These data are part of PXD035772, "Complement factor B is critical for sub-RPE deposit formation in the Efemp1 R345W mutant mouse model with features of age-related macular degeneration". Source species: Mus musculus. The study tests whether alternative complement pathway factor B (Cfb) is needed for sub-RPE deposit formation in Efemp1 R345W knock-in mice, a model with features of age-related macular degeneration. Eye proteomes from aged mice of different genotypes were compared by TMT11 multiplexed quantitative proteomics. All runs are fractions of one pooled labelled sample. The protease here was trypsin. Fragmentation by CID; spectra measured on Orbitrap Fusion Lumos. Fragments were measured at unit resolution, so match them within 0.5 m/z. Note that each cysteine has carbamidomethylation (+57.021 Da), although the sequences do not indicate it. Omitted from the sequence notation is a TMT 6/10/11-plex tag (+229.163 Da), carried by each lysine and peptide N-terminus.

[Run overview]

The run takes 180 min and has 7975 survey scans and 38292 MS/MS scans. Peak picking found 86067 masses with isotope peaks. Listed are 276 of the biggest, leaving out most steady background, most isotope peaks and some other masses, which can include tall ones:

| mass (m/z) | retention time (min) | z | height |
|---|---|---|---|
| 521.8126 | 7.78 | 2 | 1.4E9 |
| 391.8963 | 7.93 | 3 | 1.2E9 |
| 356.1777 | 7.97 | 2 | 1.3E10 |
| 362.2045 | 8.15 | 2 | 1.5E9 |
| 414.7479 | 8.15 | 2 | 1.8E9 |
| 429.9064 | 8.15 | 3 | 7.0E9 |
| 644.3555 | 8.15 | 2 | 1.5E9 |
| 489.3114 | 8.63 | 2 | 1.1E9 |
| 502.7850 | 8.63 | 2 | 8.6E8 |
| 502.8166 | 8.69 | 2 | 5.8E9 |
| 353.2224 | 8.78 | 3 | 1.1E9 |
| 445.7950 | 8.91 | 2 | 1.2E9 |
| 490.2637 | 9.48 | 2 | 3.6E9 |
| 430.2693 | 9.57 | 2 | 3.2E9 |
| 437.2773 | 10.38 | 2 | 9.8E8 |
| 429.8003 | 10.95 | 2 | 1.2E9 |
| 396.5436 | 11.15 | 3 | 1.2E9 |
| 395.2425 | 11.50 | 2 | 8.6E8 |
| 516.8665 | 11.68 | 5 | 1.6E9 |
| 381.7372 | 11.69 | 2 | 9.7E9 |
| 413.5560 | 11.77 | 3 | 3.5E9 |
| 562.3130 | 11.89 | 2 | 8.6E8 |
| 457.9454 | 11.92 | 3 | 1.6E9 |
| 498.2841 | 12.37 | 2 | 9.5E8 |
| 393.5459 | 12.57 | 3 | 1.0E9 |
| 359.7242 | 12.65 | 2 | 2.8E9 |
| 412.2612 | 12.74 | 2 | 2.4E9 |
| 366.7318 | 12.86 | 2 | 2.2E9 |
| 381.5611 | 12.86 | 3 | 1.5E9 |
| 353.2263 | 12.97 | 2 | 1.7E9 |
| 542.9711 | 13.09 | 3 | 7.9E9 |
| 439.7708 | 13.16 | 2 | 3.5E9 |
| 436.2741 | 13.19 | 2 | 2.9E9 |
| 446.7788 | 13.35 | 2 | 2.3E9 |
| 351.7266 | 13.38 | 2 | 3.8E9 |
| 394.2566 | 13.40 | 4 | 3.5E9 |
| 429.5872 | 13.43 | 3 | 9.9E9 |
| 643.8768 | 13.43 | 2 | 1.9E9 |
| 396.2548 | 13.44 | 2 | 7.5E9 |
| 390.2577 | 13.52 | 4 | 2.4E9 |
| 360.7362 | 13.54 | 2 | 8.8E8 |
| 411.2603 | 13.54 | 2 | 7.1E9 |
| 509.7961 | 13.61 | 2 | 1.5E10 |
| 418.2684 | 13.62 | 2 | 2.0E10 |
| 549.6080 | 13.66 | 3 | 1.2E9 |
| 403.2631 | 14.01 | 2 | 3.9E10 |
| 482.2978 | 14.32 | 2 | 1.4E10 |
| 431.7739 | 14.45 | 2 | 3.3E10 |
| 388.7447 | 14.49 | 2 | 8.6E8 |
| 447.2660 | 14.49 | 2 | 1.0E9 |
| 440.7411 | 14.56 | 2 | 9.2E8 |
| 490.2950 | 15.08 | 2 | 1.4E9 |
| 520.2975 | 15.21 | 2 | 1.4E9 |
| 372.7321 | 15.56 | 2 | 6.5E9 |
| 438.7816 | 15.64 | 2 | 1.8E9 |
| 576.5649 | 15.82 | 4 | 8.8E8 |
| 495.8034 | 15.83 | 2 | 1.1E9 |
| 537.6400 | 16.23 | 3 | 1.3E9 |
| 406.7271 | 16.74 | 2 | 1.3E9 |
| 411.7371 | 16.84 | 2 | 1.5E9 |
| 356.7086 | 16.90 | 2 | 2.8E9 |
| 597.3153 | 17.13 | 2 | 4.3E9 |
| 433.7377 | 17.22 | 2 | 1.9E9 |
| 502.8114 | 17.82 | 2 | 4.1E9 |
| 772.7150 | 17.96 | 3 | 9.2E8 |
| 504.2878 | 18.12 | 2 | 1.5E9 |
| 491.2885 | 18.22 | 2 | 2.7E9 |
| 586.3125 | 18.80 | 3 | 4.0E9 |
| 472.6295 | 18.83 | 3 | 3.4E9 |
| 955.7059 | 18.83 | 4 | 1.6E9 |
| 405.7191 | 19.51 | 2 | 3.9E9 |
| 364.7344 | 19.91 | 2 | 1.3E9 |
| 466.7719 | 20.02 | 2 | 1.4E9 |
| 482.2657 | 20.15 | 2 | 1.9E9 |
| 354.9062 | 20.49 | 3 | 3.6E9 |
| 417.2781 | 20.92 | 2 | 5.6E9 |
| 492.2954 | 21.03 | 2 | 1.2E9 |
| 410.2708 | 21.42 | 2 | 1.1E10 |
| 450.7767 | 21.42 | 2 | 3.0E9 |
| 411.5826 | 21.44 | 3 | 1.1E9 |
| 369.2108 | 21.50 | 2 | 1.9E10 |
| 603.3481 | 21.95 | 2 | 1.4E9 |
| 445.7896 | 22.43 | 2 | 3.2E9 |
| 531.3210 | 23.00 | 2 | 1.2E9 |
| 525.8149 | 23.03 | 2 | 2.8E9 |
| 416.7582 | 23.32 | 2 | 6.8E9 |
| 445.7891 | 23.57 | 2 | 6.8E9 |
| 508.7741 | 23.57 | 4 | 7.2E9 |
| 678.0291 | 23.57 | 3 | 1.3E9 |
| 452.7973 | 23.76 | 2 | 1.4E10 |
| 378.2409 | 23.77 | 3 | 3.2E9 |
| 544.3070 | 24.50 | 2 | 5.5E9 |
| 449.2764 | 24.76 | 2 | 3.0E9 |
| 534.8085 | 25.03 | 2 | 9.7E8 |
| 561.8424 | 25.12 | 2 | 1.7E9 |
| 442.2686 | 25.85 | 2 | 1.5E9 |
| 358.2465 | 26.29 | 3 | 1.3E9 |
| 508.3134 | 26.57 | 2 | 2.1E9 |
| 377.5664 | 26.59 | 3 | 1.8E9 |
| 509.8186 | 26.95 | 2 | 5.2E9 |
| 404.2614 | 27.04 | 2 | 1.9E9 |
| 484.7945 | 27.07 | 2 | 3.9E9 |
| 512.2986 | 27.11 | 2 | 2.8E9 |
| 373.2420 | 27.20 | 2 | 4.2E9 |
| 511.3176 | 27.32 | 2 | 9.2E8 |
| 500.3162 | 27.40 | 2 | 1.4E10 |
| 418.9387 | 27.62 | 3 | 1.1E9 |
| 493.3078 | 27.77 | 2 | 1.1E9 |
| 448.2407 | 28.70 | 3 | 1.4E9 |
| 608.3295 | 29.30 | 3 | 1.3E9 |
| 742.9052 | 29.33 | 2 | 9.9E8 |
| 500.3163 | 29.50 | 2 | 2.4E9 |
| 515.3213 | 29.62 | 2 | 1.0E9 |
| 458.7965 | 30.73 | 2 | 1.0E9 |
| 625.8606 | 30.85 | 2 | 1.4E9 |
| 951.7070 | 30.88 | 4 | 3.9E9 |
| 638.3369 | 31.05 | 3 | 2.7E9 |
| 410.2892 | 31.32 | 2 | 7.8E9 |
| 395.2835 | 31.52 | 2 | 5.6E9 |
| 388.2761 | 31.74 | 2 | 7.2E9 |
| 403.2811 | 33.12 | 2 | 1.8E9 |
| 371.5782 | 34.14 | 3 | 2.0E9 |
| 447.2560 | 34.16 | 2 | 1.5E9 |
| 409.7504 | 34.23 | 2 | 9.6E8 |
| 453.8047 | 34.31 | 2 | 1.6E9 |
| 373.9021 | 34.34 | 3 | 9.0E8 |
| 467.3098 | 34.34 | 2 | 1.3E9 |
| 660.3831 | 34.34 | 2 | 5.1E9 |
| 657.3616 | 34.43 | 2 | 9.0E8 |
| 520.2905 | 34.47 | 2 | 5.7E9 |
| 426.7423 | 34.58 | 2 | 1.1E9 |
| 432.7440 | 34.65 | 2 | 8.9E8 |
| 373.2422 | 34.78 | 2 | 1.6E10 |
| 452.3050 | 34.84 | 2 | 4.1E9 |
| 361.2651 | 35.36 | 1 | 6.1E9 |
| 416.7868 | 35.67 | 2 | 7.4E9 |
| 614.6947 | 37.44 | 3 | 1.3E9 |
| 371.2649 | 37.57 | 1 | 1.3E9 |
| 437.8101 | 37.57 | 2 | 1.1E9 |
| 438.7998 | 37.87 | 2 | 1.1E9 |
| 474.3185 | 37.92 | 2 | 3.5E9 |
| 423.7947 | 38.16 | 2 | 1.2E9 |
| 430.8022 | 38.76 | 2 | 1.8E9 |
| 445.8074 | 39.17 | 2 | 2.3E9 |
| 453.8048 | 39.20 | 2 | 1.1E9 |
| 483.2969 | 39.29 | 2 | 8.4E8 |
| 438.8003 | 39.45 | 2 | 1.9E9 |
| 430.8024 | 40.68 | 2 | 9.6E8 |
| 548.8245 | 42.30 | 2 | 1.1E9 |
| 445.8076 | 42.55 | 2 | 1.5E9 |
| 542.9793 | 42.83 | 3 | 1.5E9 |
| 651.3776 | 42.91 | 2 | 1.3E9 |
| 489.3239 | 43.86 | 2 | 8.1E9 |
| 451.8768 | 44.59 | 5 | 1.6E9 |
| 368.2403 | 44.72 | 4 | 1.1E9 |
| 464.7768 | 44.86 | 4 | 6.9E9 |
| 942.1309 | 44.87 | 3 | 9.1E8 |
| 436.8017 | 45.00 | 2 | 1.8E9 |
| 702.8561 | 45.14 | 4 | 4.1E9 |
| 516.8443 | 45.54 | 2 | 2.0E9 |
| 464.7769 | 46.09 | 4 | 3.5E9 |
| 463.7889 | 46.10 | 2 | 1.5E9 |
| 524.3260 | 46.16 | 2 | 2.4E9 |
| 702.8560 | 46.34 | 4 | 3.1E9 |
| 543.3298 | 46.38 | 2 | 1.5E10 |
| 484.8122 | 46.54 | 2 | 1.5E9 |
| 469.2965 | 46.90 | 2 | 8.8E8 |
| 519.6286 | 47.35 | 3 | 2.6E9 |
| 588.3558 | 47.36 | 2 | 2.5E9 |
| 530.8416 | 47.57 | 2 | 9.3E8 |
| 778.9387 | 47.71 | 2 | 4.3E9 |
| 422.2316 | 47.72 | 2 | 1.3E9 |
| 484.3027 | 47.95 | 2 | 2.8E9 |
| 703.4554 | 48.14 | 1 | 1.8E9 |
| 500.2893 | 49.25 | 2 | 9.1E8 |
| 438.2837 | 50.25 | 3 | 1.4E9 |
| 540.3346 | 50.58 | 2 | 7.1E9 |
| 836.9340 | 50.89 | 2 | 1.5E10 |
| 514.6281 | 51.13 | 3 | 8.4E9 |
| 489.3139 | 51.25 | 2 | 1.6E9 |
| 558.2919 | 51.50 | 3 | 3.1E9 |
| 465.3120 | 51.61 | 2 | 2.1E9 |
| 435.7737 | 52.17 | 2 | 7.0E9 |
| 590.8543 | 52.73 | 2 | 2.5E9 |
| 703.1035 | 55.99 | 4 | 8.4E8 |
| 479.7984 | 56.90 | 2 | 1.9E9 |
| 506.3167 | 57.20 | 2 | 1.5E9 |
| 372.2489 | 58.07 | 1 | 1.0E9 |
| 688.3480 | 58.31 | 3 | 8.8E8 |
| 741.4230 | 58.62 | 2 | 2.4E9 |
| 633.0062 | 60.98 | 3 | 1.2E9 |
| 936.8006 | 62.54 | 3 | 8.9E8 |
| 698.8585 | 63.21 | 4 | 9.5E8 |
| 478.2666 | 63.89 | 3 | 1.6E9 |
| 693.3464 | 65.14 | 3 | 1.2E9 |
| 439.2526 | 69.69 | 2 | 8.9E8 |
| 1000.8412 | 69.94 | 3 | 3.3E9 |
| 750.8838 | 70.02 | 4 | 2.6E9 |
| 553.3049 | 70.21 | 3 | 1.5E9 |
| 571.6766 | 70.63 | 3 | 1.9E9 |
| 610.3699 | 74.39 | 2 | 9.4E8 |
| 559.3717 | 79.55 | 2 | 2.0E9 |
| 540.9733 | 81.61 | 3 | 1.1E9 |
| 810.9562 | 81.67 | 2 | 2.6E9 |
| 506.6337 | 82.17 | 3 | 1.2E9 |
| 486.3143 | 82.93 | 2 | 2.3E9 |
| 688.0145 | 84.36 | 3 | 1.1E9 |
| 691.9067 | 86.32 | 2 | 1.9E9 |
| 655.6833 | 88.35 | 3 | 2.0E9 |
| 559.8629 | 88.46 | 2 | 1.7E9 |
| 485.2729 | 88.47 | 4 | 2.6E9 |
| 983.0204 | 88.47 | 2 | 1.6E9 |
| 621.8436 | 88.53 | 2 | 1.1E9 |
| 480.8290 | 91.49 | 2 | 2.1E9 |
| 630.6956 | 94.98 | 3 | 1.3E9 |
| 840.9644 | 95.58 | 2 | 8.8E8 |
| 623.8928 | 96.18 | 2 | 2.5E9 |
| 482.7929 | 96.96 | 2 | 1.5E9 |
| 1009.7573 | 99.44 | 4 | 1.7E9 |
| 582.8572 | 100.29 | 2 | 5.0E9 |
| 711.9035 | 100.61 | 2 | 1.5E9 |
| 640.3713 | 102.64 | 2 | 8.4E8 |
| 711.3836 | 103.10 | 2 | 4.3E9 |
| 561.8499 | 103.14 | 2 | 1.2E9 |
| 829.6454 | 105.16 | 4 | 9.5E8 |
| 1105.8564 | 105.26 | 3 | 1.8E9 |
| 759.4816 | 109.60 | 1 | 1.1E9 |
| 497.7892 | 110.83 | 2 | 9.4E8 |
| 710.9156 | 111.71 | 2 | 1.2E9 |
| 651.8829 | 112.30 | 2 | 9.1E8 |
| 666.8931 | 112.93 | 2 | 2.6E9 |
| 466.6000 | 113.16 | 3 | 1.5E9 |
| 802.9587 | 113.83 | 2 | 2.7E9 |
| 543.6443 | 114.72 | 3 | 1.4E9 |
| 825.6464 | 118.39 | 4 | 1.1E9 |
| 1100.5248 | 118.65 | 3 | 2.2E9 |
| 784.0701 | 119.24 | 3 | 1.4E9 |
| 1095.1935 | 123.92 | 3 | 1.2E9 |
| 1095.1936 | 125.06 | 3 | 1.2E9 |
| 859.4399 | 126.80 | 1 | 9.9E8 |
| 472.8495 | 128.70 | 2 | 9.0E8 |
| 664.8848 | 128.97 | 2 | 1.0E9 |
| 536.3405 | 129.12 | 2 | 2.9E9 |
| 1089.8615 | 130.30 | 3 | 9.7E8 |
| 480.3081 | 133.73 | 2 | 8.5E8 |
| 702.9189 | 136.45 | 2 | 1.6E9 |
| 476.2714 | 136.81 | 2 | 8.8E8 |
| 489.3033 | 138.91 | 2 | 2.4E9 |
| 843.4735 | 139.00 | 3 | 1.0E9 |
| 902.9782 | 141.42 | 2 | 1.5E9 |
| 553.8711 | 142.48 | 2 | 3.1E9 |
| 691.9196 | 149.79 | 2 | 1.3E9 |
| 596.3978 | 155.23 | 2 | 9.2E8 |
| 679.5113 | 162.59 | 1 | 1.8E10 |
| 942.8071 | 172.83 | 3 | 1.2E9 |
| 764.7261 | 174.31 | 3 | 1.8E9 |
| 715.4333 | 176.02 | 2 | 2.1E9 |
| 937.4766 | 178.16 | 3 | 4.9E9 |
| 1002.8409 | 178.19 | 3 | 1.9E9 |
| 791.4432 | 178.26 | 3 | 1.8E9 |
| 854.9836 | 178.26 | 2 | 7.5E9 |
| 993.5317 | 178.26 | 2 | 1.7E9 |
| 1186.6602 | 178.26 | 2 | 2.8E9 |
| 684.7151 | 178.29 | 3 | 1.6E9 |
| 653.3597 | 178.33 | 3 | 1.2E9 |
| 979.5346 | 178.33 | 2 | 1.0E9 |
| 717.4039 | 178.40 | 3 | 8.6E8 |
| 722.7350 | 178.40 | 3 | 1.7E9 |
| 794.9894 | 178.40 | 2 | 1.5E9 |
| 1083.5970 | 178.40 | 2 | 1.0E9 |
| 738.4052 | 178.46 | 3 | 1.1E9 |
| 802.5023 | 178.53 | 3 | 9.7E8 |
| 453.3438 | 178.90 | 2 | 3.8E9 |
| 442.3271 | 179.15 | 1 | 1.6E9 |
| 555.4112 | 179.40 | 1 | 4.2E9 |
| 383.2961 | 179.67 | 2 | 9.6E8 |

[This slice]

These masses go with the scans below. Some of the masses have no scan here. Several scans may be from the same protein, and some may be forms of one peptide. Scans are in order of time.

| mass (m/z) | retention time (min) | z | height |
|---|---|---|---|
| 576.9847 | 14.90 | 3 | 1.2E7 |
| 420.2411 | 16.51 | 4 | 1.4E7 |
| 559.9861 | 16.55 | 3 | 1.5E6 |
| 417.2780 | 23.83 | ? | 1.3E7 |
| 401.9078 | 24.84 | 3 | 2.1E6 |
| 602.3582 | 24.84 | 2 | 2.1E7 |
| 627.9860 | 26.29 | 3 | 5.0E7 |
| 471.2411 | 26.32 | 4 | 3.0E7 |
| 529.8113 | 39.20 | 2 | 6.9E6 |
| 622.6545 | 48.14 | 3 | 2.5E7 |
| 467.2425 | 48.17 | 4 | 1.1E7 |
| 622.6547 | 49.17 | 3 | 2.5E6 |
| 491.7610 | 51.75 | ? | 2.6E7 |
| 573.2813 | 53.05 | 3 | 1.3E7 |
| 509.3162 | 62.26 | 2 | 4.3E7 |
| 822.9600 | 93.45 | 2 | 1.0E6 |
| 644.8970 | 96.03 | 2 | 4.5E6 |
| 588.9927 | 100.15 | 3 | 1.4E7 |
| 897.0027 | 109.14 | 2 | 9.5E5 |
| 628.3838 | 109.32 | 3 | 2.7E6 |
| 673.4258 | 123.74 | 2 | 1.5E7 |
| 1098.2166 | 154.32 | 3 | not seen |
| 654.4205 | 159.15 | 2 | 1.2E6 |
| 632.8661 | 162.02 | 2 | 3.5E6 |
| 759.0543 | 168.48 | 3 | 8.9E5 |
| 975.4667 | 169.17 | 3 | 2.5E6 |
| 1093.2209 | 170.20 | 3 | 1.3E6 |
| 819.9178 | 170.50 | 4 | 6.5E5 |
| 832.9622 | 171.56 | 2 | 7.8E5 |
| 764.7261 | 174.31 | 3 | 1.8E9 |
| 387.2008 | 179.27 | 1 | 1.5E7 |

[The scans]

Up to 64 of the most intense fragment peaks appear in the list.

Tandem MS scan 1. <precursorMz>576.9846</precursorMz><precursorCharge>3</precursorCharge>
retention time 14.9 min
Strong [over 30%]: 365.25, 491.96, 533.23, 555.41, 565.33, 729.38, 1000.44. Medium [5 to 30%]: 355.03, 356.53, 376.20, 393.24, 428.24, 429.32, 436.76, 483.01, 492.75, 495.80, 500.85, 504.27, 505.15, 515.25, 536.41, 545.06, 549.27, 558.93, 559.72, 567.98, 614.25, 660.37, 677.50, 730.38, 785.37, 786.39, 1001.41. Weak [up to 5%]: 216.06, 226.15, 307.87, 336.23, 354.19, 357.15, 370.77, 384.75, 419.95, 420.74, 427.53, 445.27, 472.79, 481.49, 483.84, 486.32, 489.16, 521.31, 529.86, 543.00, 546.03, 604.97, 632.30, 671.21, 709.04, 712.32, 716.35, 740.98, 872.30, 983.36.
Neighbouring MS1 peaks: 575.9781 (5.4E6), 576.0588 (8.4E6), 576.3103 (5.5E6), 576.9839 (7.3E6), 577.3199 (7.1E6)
Putative IDs:
1) AANQGNSQPQQK	very high, 99%
From: Rap guanine nucleotide exchange factor 4 (Rapgef4, Q9EQZ6)
Labelled peaks: 354.19 (b2-18), 365.25 (y4^2), 376.20 (y1), 393.24 (b6^2), 436.76 (b7^2), 472.79 (y6^2), 491.96 (b8-18^2), 500.85 (b8^2), 504.27 (y2), 529.86 (y7^2), 614.25 (b4), 632.30 (y3), 671.21 (b5), 677.50 (b11^2), 712.32 (y4-17), 729.38 (y4), 730.38 (y4 iso1), 785.37 (b6), 786.39 (b6 iso1), 872.30 (b7), 1000.44 (b8), 1001.41 (b8 iso1)

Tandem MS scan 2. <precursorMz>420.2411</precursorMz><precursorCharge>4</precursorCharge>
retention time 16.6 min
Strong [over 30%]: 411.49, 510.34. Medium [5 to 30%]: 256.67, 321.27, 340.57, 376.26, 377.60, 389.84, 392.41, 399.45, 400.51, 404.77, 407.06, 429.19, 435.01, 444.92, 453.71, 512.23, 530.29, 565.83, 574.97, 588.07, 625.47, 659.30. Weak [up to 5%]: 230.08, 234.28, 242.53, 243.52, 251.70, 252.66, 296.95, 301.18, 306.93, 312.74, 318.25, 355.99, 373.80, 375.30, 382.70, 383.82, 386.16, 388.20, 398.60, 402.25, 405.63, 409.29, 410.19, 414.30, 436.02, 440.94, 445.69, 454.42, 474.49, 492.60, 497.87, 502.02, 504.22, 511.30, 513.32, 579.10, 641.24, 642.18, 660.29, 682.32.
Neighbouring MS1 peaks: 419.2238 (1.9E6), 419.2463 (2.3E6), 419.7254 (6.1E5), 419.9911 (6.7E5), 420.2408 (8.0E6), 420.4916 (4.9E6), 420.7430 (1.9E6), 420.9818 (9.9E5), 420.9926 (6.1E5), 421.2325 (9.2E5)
Putative IDs:
1) AQTELQHHQK	very high, 99%
From: Golgb1 protein (Golgb1, B2RWW2)
Labelled peaks: 301.18 (b1), 321.27 (y3^2), 340.57 (y6^3), 376.26 (y1), 389.84 (y4^2), 429.19 (b2), 453.71 (y5^2), 504.22 (y2), 510.34 (y6^2), 530.29 (b3), 565.83 (y7-18^2), 574.97 (y7^2), 625.47 (y8^2), 659.30 (b4), 660.29 (b4 iso1)

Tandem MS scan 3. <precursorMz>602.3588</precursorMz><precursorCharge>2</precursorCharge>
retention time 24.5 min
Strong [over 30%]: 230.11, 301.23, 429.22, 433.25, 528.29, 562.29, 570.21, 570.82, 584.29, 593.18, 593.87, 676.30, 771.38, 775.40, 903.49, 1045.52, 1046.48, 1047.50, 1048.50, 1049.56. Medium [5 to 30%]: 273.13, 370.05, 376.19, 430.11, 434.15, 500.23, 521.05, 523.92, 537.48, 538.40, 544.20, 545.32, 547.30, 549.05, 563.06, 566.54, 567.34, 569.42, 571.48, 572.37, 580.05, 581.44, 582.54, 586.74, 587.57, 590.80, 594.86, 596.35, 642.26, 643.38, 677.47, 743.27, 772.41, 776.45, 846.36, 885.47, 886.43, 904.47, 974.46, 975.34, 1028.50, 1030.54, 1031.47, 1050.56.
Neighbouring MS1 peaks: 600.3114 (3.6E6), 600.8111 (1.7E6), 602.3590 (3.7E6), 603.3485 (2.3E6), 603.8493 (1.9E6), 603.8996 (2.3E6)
Putative IDs:
1) AQVNEGK	very high, 99%
From: Peptidyl-prolyl cis-trans isomerase FKBP10 (Fkbp10, Q61576)
Labelled peaks: 273.13 (a1), 301.23 (b1), 376.19 (y1), 429.22 (b2), 430.11 (b2 iso1), 433.25 (y2), 434.15 (y2 iso1), 500.23 (a3), 528.29 (b3), 545.32 (y3-17), 562.29 (y3), 593.18 (p-18^2), 642.26 (b4), 643.38 (b4 iso1), 676.30 (y4), 677.47 (y4 iso1), 771.38 (b5), 772.41 (b5 iso1), 775.40 (y5), 776.45 (y5 iso1), 885.47 (y6-18), 886.43 (y6-17), 903.49 (y6), 904.47 (y6 iso1)

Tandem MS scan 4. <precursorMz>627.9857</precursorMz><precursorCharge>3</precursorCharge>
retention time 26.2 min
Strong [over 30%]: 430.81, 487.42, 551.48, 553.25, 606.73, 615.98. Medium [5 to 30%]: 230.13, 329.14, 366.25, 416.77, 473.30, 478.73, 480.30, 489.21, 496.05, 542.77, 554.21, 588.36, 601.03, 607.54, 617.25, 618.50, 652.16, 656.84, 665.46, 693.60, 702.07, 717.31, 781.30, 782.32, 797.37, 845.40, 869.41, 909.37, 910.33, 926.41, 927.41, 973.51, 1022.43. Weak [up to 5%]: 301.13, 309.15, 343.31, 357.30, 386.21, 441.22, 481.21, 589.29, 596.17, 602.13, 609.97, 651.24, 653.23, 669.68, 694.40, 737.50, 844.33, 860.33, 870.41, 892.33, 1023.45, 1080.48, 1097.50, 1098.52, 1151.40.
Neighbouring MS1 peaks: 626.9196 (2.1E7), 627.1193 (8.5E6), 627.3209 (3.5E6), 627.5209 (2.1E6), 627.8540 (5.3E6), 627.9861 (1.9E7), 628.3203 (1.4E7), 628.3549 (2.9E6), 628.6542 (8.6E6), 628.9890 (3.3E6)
Putative IDs:
1) LHHNEIQEVGSSM[Oxidation]R	very high, 99%
From: Fibromodulin (Fmod, P50608)
Labelled peaks: 343.31 (b1), 366.25 (b4^2), 430.81 (b5^2), 480.30 (b2), 481.21 (b2 iso1), 487.42 (b6^2), 496.05 (y4), 551.48 (b7^2), 553.25 (y5), 554.21 (y5 iso1), 606.73 (b8-18^2), 615.98 (b8^2), 617.25 (b3), 652.16 (y6), 653.23 (y6 iso1), 665.46 (b9^2), 693.60 (b10^2 or y12-17^2), 702.07 (y12^2), 737.50 (b11^2), 781.30 (y7), 782.32 (y7 iso1), 845.40 (b13-18^2), 860.33 (b5), 909.37 (y8), 910.33 (y8 iso1), 973.51 (b6), 1022.43 (y9), 1023.45 (y9 iso1), 1151.40 (y10)

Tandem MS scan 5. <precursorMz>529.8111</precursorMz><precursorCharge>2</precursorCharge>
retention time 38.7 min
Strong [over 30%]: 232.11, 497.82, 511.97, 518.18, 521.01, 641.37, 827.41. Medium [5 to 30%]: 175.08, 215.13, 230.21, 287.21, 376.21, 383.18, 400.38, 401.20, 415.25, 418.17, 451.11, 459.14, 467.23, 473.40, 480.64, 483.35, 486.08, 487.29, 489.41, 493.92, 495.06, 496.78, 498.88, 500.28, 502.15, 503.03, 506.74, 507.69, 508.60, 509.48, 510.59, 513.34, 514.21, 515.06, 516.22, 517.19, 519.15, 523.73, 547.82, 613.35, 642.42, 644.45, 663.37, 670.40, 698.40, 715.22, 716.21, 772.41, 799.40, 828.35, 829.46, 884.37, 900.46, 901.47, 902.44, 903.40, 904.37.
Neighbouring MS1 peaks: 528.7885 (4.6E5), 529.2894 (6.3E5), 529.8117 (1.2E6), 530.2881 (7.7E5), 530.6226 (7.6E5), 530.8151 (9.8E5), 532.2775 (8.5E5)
Putative IDs:
1) GQIIGEGR	moderate, 75%
From: Small ribosomal subunit protein uS5m (Mrps5, Q99N87), if the peptide is right
Labelled peaks: 175.08 (y1), 215.13 (y2-17), 232.11 (y2), 287.21 (b1), 401.20 (y4-17), 415.25 (b2), 418.17 (y4), 500.28 (a3), 521.01 (p-18^2), 613.35 (a4), 641.37 (b4), 642.42 (b4 iso1), 644.45 (y6), 670.40 (a5), 698.40 (b5), 772.41 (y7), 799.40 (a6), 827.41 (b6), 828.35 (b6 iso1), 884.37 (b7)

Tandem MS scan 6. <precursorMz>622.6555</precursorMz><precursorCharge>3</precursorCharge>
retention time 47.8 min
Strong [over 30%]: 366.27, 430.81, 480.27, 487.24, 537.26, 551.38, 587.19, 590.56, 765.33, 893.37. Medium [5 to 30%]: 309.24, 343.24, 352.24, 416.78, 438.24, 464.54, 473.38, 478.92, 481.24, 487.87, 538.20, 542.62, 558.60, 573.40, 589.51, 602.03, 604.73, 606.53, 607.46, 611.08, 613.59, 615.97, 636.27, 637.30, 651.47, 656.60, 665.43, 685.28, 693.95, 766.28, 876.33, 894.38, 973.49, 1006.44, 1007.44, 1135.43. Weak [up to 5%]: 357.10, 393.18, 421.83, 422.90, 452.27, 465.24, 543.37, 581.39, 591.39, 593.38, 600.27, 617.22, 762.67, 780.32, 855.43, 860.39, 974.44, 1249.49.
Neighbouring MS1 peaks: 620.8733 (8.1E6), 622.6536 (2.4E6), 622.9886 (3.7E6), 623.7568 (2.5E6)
Against scan 4, the neutral mass is about 15.99 Da lighter. Shared peaks include that scan's b4^2, b5, b5^2, b6, b6^2, b7^2, b8^2 and b9^2. Moved by the same mass: that scan's y5 to 537.26, y6 to 636.27, y7 to 765.33, y8 to 893.37, y9 to 1006.44.
Putative IDs:
1) LHHNEIQEVGSSMR	very high, 99%
From: Fibromodulin (Fmod, P50608)
Labelled peaks: 309.24 (b3^2), 343.24 (b1), 366.27 (b4^2), 393.18 (y3), 430.81 (b5^2), 452.27 (a2), 480.27 (b2 or y4), 487.24 (b6^2), 537.26 (y5), 538.20 (y5 iso1), 551.38 (b7^2), 615.97 (b8^2), 636.27 (y6), 637.30 (y6 iso1), 665.43 (b9^2), 693.95 (y12^2 or b10^2), 765.33 (y7), 766.28 (y7 iso1), 860.39 (b5), 876.33 (y8-17), 893.37 (y8), 894.38 (y8 iso1), 973.49 (b6), 974.44 (b6 iso1), 1006.44 (y9), 1007.44 (y9 iso1), 1135.43 (y10), 1249.49 (y11)

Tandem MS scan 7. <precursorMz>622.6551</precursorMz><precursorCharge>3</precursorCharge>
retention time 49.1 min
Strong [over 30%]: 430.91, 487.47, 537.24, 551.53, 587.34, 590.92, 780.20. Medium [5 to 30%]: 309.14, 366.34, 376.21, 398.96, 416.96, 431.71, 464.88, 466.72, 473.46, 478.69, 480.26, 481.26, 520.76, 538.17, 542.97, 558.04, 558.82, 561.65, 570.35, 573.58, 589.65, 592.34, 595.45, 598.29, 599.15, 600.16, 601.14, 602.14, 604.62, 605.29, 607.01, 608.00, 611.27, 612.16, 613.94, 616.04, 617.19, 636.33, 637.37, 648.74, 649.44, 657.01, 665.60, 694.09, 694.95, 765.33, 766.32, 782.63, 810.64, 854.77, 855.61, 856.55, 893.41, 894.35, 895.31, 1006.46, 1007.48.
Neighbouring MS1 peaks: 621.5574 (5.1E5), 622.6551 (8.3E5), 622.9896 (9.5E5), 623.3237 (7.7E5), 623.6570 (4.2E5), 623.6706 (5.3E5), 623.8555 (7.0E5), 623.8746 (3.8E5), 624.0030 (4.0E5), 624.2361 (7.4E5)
Same precursor as scan 6. Recurring here: that scan's b7^2, b8^2, b9^2, y5, y6, y7, y8 and y9.
Putative IDs:
1) LHHNEIQEVGSSMR	very high, 99%
From: Fibromodulin (Fmod, P50608)
Labelled peaks: 309.14 (b3^2), 366.34 (b4^2), 376.21 (y3-17), 430.91 (b5^2), 480.26 (y4 or b2), 487.47 (b6^2), 537.24 (y5), 538.17 (y5 iso1), 551.53 (b7^2), 607.01 (b8-18^2), 616.04 (b8^2), 636.33 (y6), 665.60 (b9^2), 694.09 (b10^2 or y12^2), 765.33 (y7), 893.41 (y8), 1006.46 (y9), 1007.48 (y9 iso1)

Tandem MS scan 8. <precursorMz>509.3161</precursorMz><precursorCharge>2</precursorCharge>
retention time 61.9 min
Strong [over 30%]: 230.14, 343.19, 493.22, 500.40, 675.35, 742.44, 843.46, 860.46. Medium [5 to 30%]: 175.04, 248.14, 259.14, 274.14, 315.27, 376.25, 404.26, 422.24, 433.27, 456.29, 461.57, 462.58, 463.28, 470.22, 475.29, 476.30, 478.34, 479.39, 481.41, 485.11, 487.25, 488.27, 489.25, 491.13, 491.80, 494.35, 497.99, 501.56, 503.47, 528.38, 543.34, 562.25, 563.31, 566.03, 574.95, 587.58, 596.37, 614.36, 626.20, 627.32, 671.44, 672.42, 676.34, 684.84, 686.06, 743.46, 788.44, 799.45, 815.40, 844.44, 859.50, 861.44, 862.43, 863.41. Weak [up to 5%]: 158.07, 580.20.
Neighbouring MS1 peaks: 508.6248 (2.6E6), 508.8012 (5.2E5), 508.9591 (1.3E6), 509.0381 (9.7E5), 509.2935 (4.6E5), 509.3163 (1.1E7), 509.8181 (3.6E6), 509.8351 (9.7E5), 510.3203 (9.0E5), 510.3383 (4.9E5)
Putative IDs:
1) LLSAGATR	high, 95%
From: Ribose-phosphate pyrophosphokinase 1 (Prps1, Q9D7G0)
Labelled peaks: 158.07 (y1-17), 175.04 (y1), 259.14 (y2-17), 315.27 (a1), 343.19 (b1), 404.26 (y4), 456.29 (b2), 475.29 (y5), 500.40 (p-18^2), 543.34 (b3), 562.25 (y6), 563.31 (y6 iso1), 596.37 (b4-18), 614.36 (b4), 671.44 (b5), 672.42 (b5 iso1), 675.35 (y7), 676.34 (y7 iso1), 742.44 (b6), 743.46 (b6 iso1), 843.46 (b7), 844.44 (b7 iso1)

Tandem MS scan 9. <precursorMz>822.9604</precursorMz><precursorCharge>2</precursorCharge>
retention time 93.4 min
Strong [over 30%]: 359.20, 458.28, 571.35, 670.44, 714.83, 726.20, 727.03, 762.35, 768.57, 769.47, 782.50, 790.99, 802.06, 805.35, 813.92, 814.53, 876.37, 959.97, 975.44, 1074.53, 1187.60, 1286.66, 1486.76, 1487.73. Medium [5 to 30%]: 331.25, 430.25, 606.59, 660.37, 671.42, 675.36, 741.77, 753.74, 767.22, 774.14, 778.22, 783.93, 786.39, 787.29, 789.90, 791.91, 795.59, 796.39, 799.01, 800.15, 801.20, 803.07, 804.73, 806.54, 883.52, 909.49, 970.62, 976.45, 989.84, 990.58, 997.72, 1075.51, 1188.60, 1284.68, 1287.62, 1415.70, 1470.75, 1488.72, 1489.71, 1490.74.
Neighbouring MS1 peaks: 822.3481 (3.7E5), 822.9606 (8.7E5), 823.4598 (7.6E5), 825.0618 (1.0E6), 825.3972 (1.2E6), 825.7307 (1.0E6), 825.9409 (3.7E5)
Putative IDs:
1) EVLVVNSQGEVSR	very high, 99%
From: Bromodomain PHD finger transcription factor (Bptf, A2A654)
Labelled peaks: 331.25 (a1), 359.20 (b1), 430.25 (a2), 458.28 (b2), 571.35 (b3), 670.44 (b4), 671.42 (b4 iso1), 675.36 (y6), 762.35 (y7), 769.47 (b5), 813.92 (p-18^2), 876.37 (y8), 883.52 (b6), 970.62 (b7), 975.44 (y9), 976.45 (y9 iso1), 1074.53 (y10), 1075.51 (y10 iso1), 1187.60 (y11), 1188.60 (y11 iso1), 1284.68 (b10), 1286.66 (y12), 1287.62 (y12 iso1), 1470.75 (b12)

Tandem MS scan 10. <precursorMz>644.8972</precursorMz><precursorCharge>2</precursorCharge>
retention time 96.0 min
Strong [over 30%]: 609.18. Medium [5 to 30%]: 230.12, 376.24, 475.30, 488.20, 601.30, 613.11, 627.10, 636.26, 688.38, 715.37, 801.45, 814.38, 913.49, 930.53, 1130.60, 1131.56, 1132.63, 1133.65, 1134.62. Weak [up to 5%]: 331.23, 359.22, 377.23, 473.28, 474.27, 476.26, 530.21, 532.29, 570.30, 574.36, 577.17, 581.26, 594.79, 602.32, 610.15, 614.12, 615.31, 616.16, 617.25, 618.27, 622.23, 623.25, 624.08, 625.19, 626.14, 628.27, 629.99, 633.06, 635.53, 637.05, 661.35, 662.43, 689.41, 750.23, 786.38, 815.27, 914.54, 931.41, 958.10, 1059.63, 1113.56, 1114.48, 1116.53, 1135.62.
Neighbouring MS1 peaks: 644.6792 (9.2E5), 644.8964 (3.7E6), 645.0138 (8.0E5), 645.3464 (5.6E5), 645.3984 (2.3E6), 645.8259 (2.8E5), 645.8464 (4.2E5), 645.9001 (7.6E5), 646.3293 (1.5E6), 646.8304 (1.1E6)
Putative IDs:
1) EELNVVK	very high, 99%
From: Eukaryotic translation initiation factor 2D (Eif2d, Q61211)
Labelled peaks: 331.23 (a1), 376.24 (y1), 377.23 (y1 iso1), 475.30 (y2), 476.26 (y2 iso1), 488.20 (b2), 574.36 (y3), 601.30 (b3), 602.32 (b3 iso1), 688.38 (y4), 689.41 (y4 iso1), 715.37 (b4), 801.45 (y5), 814.38 (b5), 815.27 (b5 iso1), 913.49 (b6), 914.54 (b6 iso1), 930.53 (y6), 931.41 (y6 iso1)

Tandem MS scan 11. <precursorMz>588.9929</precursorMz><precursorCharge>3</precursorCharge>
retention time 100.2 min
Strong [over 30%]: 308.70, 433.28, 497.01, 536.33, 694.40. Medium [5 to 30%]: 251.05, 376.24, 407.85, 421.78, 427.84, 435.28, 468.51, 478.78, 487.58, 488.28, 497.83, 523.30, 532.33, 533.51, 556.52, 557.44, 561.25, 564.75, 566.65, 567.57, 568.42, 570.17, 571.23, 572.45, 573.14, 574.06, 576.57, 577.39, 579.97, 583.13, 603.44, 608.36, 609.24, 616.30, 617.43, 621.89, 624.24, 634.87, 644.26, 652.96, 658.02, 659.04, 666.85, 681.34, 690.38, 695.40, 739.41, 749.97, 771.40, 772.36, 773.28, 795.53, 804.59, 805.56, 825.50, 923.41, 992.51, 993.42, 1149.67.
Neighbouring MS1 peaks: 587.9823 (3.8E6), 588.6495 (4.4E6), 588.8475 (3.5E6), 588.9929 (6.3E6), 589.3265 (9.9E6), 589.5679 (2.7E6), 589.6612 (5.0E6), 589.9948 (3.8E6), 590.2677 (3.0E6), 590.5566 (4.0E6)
Putative IDs:
1) RDDLIGGDGNFK	very high, 99%
From: BMP-binding endothelial regulator protein (Bmper, Q8CJ69)
Labelled peaks: 308.70 (b3^2), 376.24 (y1), 421.78 (b5^2), 433.28 (y6^2), 478.78 (b7^2), 523.30 (y2), 536.33 (b8^2), 564.75 (b9^2), 583.13 (p-18^3), 616.30 (b3), 621.89 (b10^2), 690.38 (y11^2), 694.40 (y4), 825.50 (b5-17), 923.41 (y7), 1149.67 (y9)

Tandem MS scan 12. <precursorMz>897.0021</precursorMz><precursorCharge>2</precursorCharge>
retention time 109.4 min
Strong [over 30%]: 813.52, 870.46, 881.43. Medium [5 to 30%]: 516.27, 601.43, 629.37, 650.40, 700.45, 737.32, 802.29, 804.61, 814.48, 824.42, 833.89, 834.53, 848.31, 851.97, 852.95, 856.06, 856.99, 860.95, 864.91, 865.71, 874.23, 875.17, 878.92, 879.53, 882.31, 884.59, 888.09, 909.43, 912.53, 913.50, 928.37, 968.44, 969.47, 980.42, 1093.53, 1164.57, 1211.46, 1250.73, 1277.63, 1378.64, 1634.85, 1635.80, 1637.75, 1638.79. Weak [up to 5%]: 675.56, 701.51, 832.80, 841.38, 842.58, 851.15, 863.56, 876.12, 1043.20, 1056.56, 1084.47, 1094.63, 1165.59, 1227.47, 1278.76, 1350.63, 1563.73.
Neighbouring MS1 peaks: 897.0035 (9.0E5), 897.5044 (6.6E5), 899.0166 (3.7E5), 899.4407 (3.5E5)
Putative IDs:
1) GQTLALVGSSGCGK	very high, 99%
From: Phosphatidylcholine translocator ABCB4 (Abcb4, P21440) (or a close relative)
Labelled peaks: 516.27 (b3), 601.43 (a4), 629.37 (b4), 650.40 (y4), 700.45 (b5), 701.51 (b5 iso1), 737.32 (y5), 813.52 (b6), 814.48 (b6 iso1), 824.42 (y6), 881.43 (y7), 882.31 (y7 iso1), 884.59 (a7), 888.09 (p-18^2), 912.53 (b7), 913.50 (b7 iso1), 969.47 (b8), 980.42 (y8), 1056.56 (b9), 1093.53 (y9), 1094.63 (y9 iso1), 1164.57 (y10), 1165.59 (y10 iso1), 1277.63 (y11), 1278.76 (y11 iso1), 1378.64 (y12)

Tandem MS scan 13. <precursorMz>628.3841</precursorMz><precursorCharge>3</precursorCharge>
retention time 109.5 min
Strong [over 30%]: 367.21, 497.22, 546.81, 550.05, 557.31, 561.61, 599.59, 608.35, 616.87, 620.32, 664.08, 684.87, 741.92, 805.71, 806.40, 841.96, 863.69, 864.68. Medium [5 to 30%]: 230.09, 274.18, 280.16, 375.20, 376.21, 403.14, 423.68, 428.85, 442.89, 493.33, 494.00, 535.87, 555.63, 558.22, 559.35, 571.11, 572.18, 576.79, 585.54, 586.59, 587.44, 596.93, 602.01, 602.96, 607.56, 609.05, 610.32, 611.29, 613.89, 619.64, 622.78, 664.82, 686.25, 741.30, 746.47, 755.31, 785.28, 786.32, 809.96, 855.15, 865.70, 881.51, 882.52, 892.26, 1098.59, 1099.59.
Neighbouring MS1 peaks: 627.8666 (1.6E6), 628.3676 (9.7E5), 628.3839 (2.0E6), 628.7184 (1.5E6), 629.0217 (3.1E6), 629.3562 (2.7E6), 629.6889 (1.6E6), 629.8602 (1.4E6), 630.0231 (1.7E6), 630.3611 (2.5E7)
Putative IDs:
1) KPTVTIVEPGEVR	very high, 99%
From: Tripartite motif-containing protein 29 (Trim29, Q8R2Q0)
Labelled peaks: 274.18 (y2), 403.14 (y3), 442.89 (b4^2), 493.33 (b5^2), 550.05 (y10^2 or b6^2), 557.31 (y5), 558.22 (y5 iso1), 587.44 (b1), 599.59 (b7^2), 622.78 (p-18^3), 664.08 (b8^2), 686.25 (y6), 741.30 (b10^2), 785.28 (y7), 786.32 (y7 iso1), 805.71 (b11^2), 855.15 (b12^2), 1098.59 (y10 or b6)

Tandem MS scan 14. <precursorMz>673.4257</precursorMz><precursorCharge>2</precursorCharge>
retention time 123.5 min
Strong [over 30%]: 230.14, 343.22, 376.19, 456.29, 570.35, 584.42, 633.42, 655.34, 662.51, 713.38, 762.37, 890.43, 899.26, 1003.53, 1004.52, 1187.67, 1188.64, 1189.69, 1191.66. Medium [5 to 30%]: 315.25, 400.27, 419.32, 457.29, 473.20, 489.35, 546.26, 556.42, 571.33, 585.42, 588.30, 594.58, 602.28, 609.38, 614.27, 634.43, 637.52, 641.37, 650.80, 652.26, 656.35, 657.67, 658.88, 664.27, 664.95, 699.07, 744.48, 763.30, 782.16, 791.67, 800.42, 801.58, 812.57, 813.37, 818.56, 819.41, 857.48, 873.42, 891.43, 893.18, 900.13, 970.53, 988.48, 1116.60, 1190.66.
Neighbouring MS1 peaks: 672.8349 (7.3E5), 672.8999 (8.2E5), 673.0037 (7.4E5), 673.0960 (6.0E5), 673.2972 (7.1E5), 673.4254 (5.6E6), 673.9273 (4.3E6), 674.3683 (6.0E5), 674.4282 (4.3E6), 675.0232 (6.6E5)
Putative IDs:
1) LIQESGLK	moderate, 80%
2) ILQESGLK	very low, 20%
Mass alone cannot separate the I and L versions.
From: Dynein, axonemal, heavy chain 9 (Dnah9, B1AR51)
Labelled peaks under the best match: 315.25 (a1), 343.22 (b1), 376.19 (y1), 456.29 (b2), 457.29 (b2 iso1), 489.35 (y2), 546.26 (y3), 556.42 (a3), 584.42 (b3), 585.42 (b3 iso1), 633.42 (y4), 634.43 (y4 iso1), 664.27 (p-18^2), 713.38 (b4), 762.37 (y5), 763.30 (y5 iso1), 800.42 (b5), 801.58 (b5 iso1), 857.48 (b6), 873.42 (y6-17), 890.43 (y6), 891.43 (y6 iso1), 970.53 (b7), 1003.53 (y7), 1004.52 (y7 iso1)

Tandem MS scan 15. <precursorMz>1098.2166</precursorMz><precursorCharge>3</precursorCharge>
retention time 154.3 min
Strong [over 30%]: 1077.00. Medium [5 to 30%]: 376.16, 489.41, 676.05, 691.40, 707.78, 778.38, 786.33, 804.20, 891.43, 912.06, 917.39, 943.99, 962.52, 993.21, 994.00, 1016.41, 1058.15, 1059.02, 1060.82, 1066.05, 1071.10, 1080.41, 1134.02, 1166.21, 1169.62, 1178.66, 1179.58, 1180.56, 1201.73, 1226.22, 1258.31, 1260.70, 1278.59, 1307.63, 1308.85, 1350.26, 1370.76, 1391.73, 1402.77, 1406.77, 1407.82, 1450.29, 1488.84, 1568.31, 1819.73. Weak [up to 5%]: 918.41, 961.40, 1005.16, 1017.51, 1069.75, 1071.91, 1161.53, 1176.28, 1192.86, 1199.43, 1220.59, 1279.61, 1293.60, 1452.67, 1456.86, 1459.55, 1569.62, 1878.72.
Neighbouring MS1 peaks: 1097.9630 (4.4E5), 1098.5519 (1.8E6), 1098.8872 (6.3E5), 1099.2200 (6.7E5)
Putative IDs:
1) SPQRPFPM[Oxidation]IDENNDVSEEALSSDIK	very high, 99%
From: Isoform 2 of DNA repair protein SWI5 homolog (Swi5, Q8K3D3-2) (or a close relative)
Labelled peaks: 376.16 (y1), 489.41 (y2), 691.40 (y4), 707.78 (b10^2), 778.38 (y5), 891.43 (y6), 943.99 (b14^2), 962.52 (y7), 1166.21 (b18^2), 1169.62 (b8-17), 1176.28 (y19^2), 1201.73 (b19^2), 1220.59 (y9), 1258.31 (b20^2), 1307.63 (y10), 1402.77 (b23^2), 1406.77 (y11), 1407.82 (y11 iso1), 1450.29 (b24-18^2), 1488.84 (y24^2), 1878.72 (y15)

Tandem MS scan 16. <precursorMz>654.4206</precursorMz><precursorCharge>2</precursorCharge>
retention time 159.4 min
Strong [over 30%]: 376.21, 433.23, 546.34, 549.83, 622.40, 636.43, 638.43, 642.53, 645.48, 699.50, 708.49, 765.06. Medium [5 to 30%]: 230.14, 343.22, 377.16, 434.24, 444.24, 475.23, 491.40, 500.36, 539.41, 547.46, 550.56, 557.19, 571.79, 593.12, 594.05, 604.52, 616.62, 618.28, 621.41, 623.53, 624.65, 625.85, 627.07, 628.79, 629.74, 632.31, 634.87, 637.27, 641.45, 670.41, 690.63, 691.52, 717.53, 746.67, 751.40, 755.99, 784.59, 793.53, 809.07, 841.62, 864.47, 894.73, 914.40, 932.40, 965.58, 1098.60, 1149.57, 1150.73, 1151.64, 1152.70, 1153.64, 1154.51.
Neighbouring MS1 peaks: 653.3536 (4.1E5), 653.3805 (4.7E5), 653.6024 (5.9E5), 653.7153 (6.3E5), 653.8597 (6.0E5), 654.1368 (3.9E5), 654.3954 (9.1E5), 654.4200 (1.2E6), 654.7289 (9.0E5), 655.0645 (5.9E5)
Putative IDs:
1) LTILFDK	moderate, 80%
2) LTLLFDK	very low, 20%
Mass alone cannot separate the I and L versions.
From: Dynein, axonemal, heavy chain 9 (Dnah9, B1AR51)
Labelled peaks under the best match: 343.22 (b1), 376.21 (y1), 377.16 (y1 iso1), 433.23 (y5^2), 444.24 (b2), 491.40 (y2), 539.41 (b3-18), 557.19 (b3), 638.43 (y3), 645.48 (p-18^2), 670.41 (b4), 751.40 (y4), 864.47 (y5), 932.40 (b6), 965.58 (y6)

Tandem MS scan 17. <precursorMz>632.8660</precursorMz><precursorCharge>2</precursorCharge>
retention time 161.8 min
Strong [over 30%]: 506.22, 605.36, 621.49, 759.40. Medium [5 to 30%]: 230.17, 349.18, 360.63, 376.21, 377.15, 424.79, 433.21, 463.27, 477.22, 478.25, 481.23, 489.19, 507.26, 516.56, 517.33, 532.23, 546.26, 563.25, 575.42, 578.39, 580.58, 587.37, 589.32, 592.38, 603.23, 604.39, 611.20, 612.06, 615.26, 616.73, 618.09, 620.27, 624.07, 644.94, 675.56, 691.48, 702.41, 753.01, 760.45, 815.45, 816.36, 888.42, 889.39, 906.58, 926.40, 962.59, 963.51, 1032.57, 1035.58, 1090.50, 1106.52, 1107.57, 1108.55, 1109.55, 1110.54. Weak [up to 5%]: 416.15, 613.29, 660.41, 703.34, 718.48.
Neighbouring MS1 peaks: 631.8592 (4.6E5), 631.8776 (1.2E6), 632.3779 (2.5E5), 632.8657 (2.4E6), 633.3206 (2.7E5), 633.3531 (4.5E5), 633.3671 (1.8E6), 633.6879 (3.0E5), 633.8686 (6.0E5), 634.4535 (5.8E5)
Putative IDs:
1) FEPVLFQR	very high, 99%
From: ATP-sensitive inward rectifier potassium channel 14 (Kcnj14, Q8JZN3)
Labelled peaks: 349.18 (a1), 377.15 (b1), 433.21 (y3-17), 478.25 (a2), 489.19 (b2-17), 506.22 (b2), 507.26 (b2 iso1), 546.26 (y4-17), 563.25 (y4), 575.42 (a3), 603.23 (b3), 624.07 (p-18^2), 702.41 (b4), 703.34 (b4 iso1), 759.40 (y6), 760.45 (y6 iso1), 815.45 (b5), 816.36 (b5 iso1), 888.42 (y7), 889.39 (y7 iso1), 962.59 (b6), 963.51 (b6 iso1), 1090.50 (b7)

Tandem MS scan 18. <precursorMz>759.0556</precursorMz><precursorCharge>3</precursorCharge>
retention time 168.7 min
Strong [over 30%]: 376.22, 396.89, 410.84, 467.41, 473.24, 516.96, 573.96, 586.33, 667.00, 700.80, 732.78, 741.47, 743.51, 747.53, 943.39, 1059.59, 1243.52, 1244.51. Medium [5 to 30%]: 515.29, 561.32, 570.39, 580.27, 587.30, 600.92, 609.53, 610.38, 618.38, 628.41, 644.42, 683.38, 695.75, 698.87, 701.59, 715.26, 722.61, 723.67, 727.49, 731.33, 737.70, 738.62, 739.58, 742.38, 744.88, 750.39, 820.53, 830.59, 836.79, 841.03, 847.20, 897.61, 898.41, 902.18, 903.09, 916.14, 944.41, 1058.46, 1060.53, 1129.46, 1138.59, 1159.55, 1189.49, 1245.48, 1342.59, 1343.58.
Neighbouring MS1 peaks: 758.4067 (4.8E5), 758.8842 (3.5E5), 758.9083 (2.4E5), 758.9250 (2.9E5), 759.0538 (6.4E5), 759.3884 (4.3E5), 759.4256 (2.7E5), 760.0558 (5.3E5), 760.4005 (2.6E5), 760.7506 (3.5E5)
Putative IDs:
1) QDLPHLVNADGQYLFCR	very high, 99%
From: Monoglyceride lipase (Mgll, O35678)
Labelled peaks: 410.84 (b5^2), 467.41 (b6^2), 473.24 (b2), 516.96 (b7^2), 573.96 (b8^2), 586.33 (b3), 587.30 (b3 iso1), 609.53 (b9^2), 667.00 (b10^2), 683.38 (b4), 695.75 (b11^2), 750.39 (b12-18^2), 820.53 (b5), 841.03 (b13^2), 897.61 (b14^2), 902.18 (y15^2), 943.39 (y7), 944.41 (y7 iso1), 1058.46 (y8), 1129.46 (y9), 1243.52 (y10), 1244.51 (y10 iso1), 1342.59 (y11)

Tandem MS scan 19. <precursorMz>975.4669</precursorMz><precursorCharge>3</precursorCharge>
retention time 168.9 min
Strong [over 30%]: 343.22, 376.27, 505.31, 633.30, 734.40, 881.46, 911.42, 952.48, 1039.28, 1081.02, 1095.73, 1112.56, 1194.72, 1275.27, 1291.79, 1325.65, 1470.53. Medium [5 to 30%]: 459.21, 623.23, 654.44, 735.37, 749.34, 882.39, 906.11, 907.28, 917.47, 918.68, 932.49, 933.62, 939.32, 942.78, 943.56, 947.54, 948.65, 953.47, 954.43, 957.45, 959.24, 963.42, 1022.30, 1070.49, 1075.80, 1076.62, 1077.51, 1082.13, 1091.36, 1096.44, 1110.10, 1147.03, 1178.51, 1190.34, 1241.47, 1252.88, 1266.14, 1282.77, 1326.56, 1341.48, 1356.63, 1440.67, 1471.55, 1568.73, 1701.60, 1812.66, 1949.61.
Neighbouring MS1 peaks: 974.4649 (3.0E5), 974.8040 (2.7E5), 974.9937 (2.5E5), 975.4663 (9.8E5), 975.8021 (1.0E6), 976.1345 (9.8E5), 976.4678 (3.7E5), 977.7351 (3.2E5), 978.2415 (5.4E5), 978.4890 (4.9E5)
Putative IDs:
1) LPPPPGECTFDQDECAFTQEK	very high, 99%
From: MAM domain-containing protein 2 (Mamdc2, Q8CG85)
Labelled peaks: 343.22 (b1), 376.27 (y1), 459.21 (b7^2), 505.31 (y2), 633.30 (y3), 654.44 (b10-18^2), 734.40 (y4), 735.37 (y4 iso1), 881.46 (y5), 882.39 (y5 iso1), 907.28 (b14^2), 917.47 (b7), 952.48 (y6), 953.47 (y6 iso1), 1022.30 (b16^2), 1095.73 (b17^2), 1112.56 (y7), 1178.51 (b9), 1194.72 (y18^2), 1241.47 (y8), 1266.14 (b20-18^2), 1275.27 (b20^2), 1282.77 (y20-18^2), 1291.79 (y20^2), 1325.65 (b10), 1326.56 (b10 iso1), 1356.63 (y9), 1440.67 (b11), 1568.73 (b12), 1812.66 (b14)

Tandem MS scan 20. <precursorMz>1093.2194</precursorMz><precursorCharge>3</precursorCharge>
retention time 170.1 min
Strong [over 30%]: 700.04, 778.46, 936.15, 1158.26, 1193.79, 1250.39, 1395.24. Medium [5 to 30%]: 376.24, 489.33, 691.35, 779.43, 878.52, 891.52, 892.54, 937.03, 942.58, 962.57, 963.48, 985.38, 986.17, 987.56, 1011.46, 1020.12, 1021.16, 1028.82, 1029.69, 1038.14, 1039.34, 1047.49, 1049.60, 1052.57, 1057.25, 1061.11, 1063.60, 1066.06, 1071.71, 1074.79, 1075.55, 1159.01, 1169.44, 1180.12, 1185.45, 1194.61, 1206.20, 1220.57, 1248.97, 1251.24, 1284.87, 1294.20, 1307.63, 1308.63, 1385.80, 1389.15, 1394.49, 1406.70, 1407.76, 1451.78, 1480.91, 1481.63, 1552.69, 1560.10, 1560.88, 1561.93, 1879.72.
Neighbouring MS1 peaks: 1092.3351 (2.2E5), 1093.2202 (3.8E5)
Putative IDs:
1) SPQRPFPMIDENNDVSEEALSSDIK selected as M+1	low, 45%
2) SPQRPFPMIDEN[Deamidated]NDVSEEALSSDIK	very low, 15%
3) SPQRPFPMIDENN[Deamidated]DVSEEALSSDIK	very low, 15%
From: Isoform 2 of DNA repair protein SWI5 homolog (Swi5, Q8K3D3-2) (or a close relative), if the peptide is right
Labelled peaks under the best match: 376.24 (y1), 489.33 (y2), 691.35 (y4), 700.04 (b10^2), 778.46 (y5), 779.43 (y5 iso1), 878.52 (b13^2), 891.52 (y6), 892.54 (y6 iso1), 936.15 (b14^2), 942.58 (b6), 962.57 (y7), 963.48 (y7 iso1), 985.38 (b15^2), 987.56 (y24^3), 1020.12 (b16-18^2), 1028.82 (b16^2), 1158.26 (b18^2), 1159.01 (y19-18^2), 1193.79 (b19^2), 1220.57 (y9), 1250.39 (b20^2), 1307.63 (y10), 1308.63 (y10 iso1), 1385.80 (b23-18^2), 1394.49 (b23^2), 1406.70 (y11), 1407.76 (y11 iso1), 1480.91 (y24^2)

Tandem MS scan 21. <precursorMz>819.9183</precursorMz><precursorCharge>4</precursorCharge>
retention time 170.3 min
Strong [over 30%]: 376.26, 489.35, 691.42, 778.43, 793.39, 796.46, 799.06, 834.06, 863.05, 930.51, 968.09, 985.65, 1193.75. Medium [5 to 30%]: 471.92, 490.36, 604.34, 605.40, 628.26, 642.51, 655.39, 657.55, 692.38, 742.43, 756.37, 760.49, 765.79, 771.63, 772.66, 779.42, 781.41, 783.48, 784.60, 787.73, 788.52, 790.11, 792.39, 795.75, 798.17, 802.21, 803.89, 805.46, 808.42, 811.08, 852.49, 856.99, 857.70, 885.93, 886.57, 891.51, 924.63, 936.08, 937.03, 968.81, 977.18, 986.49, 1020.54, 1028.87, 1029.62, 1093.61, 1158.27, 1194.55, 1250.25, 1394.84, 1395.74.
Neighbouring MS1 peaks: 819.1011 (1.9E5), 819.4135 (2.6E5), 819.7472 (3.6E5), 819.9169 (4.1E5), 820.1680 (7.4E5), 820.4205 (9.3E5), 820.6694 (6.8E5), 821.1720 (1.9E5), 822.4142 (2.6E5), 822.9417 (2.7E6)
Compared with scan 15, this peptide measures about 15.98 Da lighter. Recurring here: that scan's y1, y2, y4, y5 and y6. Moved by the same mass, divided by the ion's charge: scan 15's b14^2 to 936.08, b18^2 to 1158.27, b19^2 to 1193.75, b20^2 to 1250.25, b23^2 to 1394.84.
Putative IDs:
1) SPQRPFPMIDENNDVSEEALSSDIK	very high, 99%
From: Isoform 2 of DNA repair protein SWI5 homolog (Swi5, Q8K3D3-2) (or a close relative)
Labelled peaks: 376.26 (y1), 471.92 (b6^2), 489.35 (y2), 490.36 (y2 iso1), 604.34 (y3), 605.40 (y3 iso1), 642.51 (b9^2), 691.42 (y4), 692.38 (y4 iso1), 760.49 (y5-18), 778.43 (y5), 779.42 (y5 iso1), 891.51 (y6), 924.63 (b6-18), 936.08 (b14^2), 985.65 (b15^2), 1028.87 (b16^2), 1093.61 (b17^2), 1158.27 (b18^2), 1193.75 (b19^2), 1250.25 (b20^2), 1394.84 (b23^2)

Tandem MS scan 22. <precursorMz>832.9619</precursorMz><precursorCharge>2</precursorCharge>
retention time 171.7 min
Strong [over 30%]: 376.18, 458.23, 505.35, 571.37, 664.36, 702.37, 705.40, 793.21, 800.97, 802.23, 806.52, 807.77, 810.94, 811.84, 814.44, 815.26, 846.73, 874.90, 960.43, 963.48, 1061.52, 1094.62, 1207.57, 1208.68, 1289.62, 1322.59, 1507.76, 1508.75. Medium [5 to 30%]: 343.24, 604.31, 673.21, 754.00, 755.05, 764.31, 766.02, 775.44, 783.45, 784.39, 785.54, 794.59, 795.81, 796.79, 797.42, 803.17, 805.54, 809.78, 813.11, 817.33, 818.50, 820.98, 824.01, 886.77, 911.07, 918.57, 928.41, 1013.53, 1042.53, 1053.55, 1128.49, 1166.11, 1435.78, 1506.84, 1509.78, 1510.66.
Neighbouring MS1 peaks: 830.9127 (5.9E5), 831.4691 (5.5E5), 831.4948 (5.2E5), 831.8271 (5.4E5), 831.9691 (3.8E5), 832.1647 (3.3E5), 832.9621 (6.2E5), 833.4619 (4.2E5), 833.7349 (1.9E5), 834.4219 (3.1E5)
Putative IDs:
1) LDIMEETVEK	very high, 99%
From: Placenta-specific protein 9 (Plac9, Q8K262)
Labelled peaks: 343.24 (b1), 376.18 (y1), 458.23 (b2), 505.35 (y2), 571.37 (b3), 604.31 (y3), 702.37 (b4), 705.40 (y4), 817.33 (y5-17), 824.01 (p-18^2), 960.43 (b6), 963.48 (y6), 1061.52 (b7), 1094.62 (y7), 1207.57 (y8), 1208.68 (y8 iso1), 1289.62 (b9), 1322.59 (y9)

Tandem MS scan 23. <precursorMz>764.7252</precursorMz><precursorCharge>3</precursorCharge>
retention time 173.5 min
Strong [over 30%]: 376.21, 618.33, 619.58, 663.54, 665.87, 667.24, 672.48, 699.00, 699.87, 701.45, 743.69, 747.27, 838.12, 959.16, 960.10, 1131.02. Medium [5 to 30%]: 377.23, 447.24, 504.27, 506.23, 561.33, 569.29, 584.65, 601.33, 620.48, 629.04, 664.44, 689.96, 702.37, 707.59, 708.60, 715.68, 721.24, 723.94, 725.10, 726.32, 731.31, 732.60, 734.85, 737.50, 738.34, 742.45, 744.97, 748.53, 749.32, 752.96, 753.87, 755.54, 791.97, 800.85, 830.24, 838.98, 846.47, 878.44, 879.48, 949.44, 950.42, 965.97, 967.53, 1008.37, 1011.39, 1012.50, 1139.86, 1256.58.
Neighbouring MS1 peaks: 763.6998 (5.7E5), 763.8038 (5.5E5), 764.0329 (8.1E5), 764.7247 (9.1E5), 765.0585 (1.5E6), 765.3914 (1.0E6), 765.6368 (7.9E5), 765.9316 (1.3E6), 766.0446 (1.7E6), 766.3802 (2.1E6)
Putative IDs:
1) FDSFGDLSSASAIM[Oxidation]GNAK	very high, 99%
From: Hemoglobin subunit beta-1 (Hbb-b1, P02088) (or a close relative)
Labelled peaks: 376.21 (y1), 447.24 (y2), 561.33 (y3), 601.33 (y4-17), 618.33 (y4), 629.04 (b10^2), 663.54 (b11-18^2), 672.48 (b11^2), 699.00 (b12-18^2), 726.32 (b4), 747.27 (y5-18), 755.54 (y13^2 or b13-18^2), 838.12 (b14^2), 878.44 (y6), 879.48 (y6 iso1), 949.44 (y7), 959.16 (b17^2), 1011.39 (b7), 1012.50 (b7 iso1), 1256.58 (b10)

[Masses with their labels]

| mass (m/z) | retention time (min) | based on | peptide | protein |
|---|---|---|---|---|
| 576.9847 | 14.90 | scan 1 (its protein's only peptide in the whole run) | AANQGNSQPQQK | Rapgef4 (rests on one peptide) |
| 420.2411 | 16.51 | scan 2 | AQTELQHHQK | Golgb1 |
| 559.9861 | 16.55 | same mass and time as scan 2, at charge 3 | AQTELQHHQK | Golgb1 |
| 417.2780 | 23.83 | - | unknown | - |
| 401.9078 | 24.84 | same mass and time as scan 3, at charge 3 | AQVNEGK | Fkbp10 |
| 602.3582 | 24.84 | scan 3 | AQVNEGK | Fkbp10 |
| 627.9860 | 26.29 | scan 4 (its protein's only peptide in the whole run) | LHHNEIQEVGSSM[Oxidation]R | Fmod (rests on one peptide) |
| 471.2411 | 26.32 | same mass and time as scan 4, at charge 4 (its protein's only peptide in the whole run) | LHHNEIQEVGSSM[Oxidation]R | Fmod (rests on one peptide) |
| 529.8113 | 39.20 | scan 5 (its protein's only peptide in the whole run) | GQIIGEGR (uncertain) | Mrps5, if the peptide is right (rests on one peptide) |
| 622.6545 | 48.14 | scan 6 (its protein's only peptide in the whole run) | LHHNEIQEVGSSMR | Fmod (rests on one peptide) |
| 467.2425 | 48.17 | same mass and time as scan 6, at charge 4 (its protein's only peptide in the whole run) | LHHNEIQEVGSSMR | Fmod (rests on one peptide) |
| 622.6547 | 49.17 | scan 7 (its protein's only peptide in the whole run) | LHHNEIQEVGSSMR | Fmod (rests on one peptide) |
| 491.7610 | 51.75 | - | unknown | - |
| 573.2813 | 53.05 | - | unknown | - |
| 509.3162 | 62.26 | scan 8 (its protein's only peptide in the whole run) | LLSAGATR | Prps1 (rests on one peptide) |
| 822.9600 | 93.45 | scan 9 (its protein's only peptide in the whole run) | EVLVVNSQGEVSR | Bptf (rests on one peptide) |
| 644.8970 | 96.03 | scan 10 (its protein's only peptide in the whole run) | EELNVVK | Eif2d (rests on one peptide) |
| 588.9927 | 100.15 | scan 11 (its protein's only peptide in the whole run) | RDDLIGGDGNFK | Bmper (rests on one peptide) |
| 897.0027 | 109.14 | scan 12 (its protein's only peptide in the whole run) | GQTLALVGSSGCGK | Abcb4 (or a close relative) (rests on one peptide) |
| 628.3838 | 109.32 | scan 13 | KPTVTIVEPGEVR | Trim29 |
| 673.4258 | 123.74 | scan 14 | LIQESGLK (I or L uncertain) | Dnah9 |
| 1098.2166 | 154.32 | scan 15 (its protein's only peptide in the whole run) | SPQRPFPM[Oxidation]IDENNDVSEEALSSDIK | Swi5 (or a close relative) (rests on one peptide) |
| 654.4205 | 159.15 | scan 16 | LTILFDK (I or L uncertain) | Dnah9 |
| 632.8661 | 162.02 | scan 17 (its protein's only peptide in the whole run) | FEPVLFQR | Kcnj14 (rests on one peptide) |
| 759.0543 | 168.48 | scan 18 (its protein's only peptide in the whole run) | QDLPHLVNADGQYLFCR | Mgll (rests on one peptide) |
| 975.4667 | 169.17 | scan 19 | LPPPPGECTFDQDECAFTQEK | Mamdc2 |
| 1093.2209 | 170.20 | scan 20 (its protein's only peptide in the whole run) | SPQRPFPMIDENNDVSEEALSSDIK selected as M+1 (only a guess) | Swi5 (or a close relative), if the peptide is right (rests on one peptide) |
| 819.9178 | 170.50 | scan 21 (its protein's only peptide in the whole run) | SPQRPFPMIDENNDVSEEALSSDIK | Swi5 (or a close relative) (rests on one peptide) |
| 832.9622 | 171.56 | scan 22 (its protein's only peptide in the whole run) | LDIMEETVEK | Plac9 (rests on one peptide) |
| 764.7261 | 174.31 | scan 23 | FDSFGDLSSASAIM[Oxidation]GNAK | Hbb-b1 (or a close relative) |
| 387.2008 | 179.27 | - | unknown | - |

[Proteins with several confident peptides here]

- Scans 14 and 16: 2 peptides of Dynein, axonemal, heavy chain 9 (Dnah9, B1AR51). These scans cover residues 850-857 and 2312-2318 of its 4484 residues.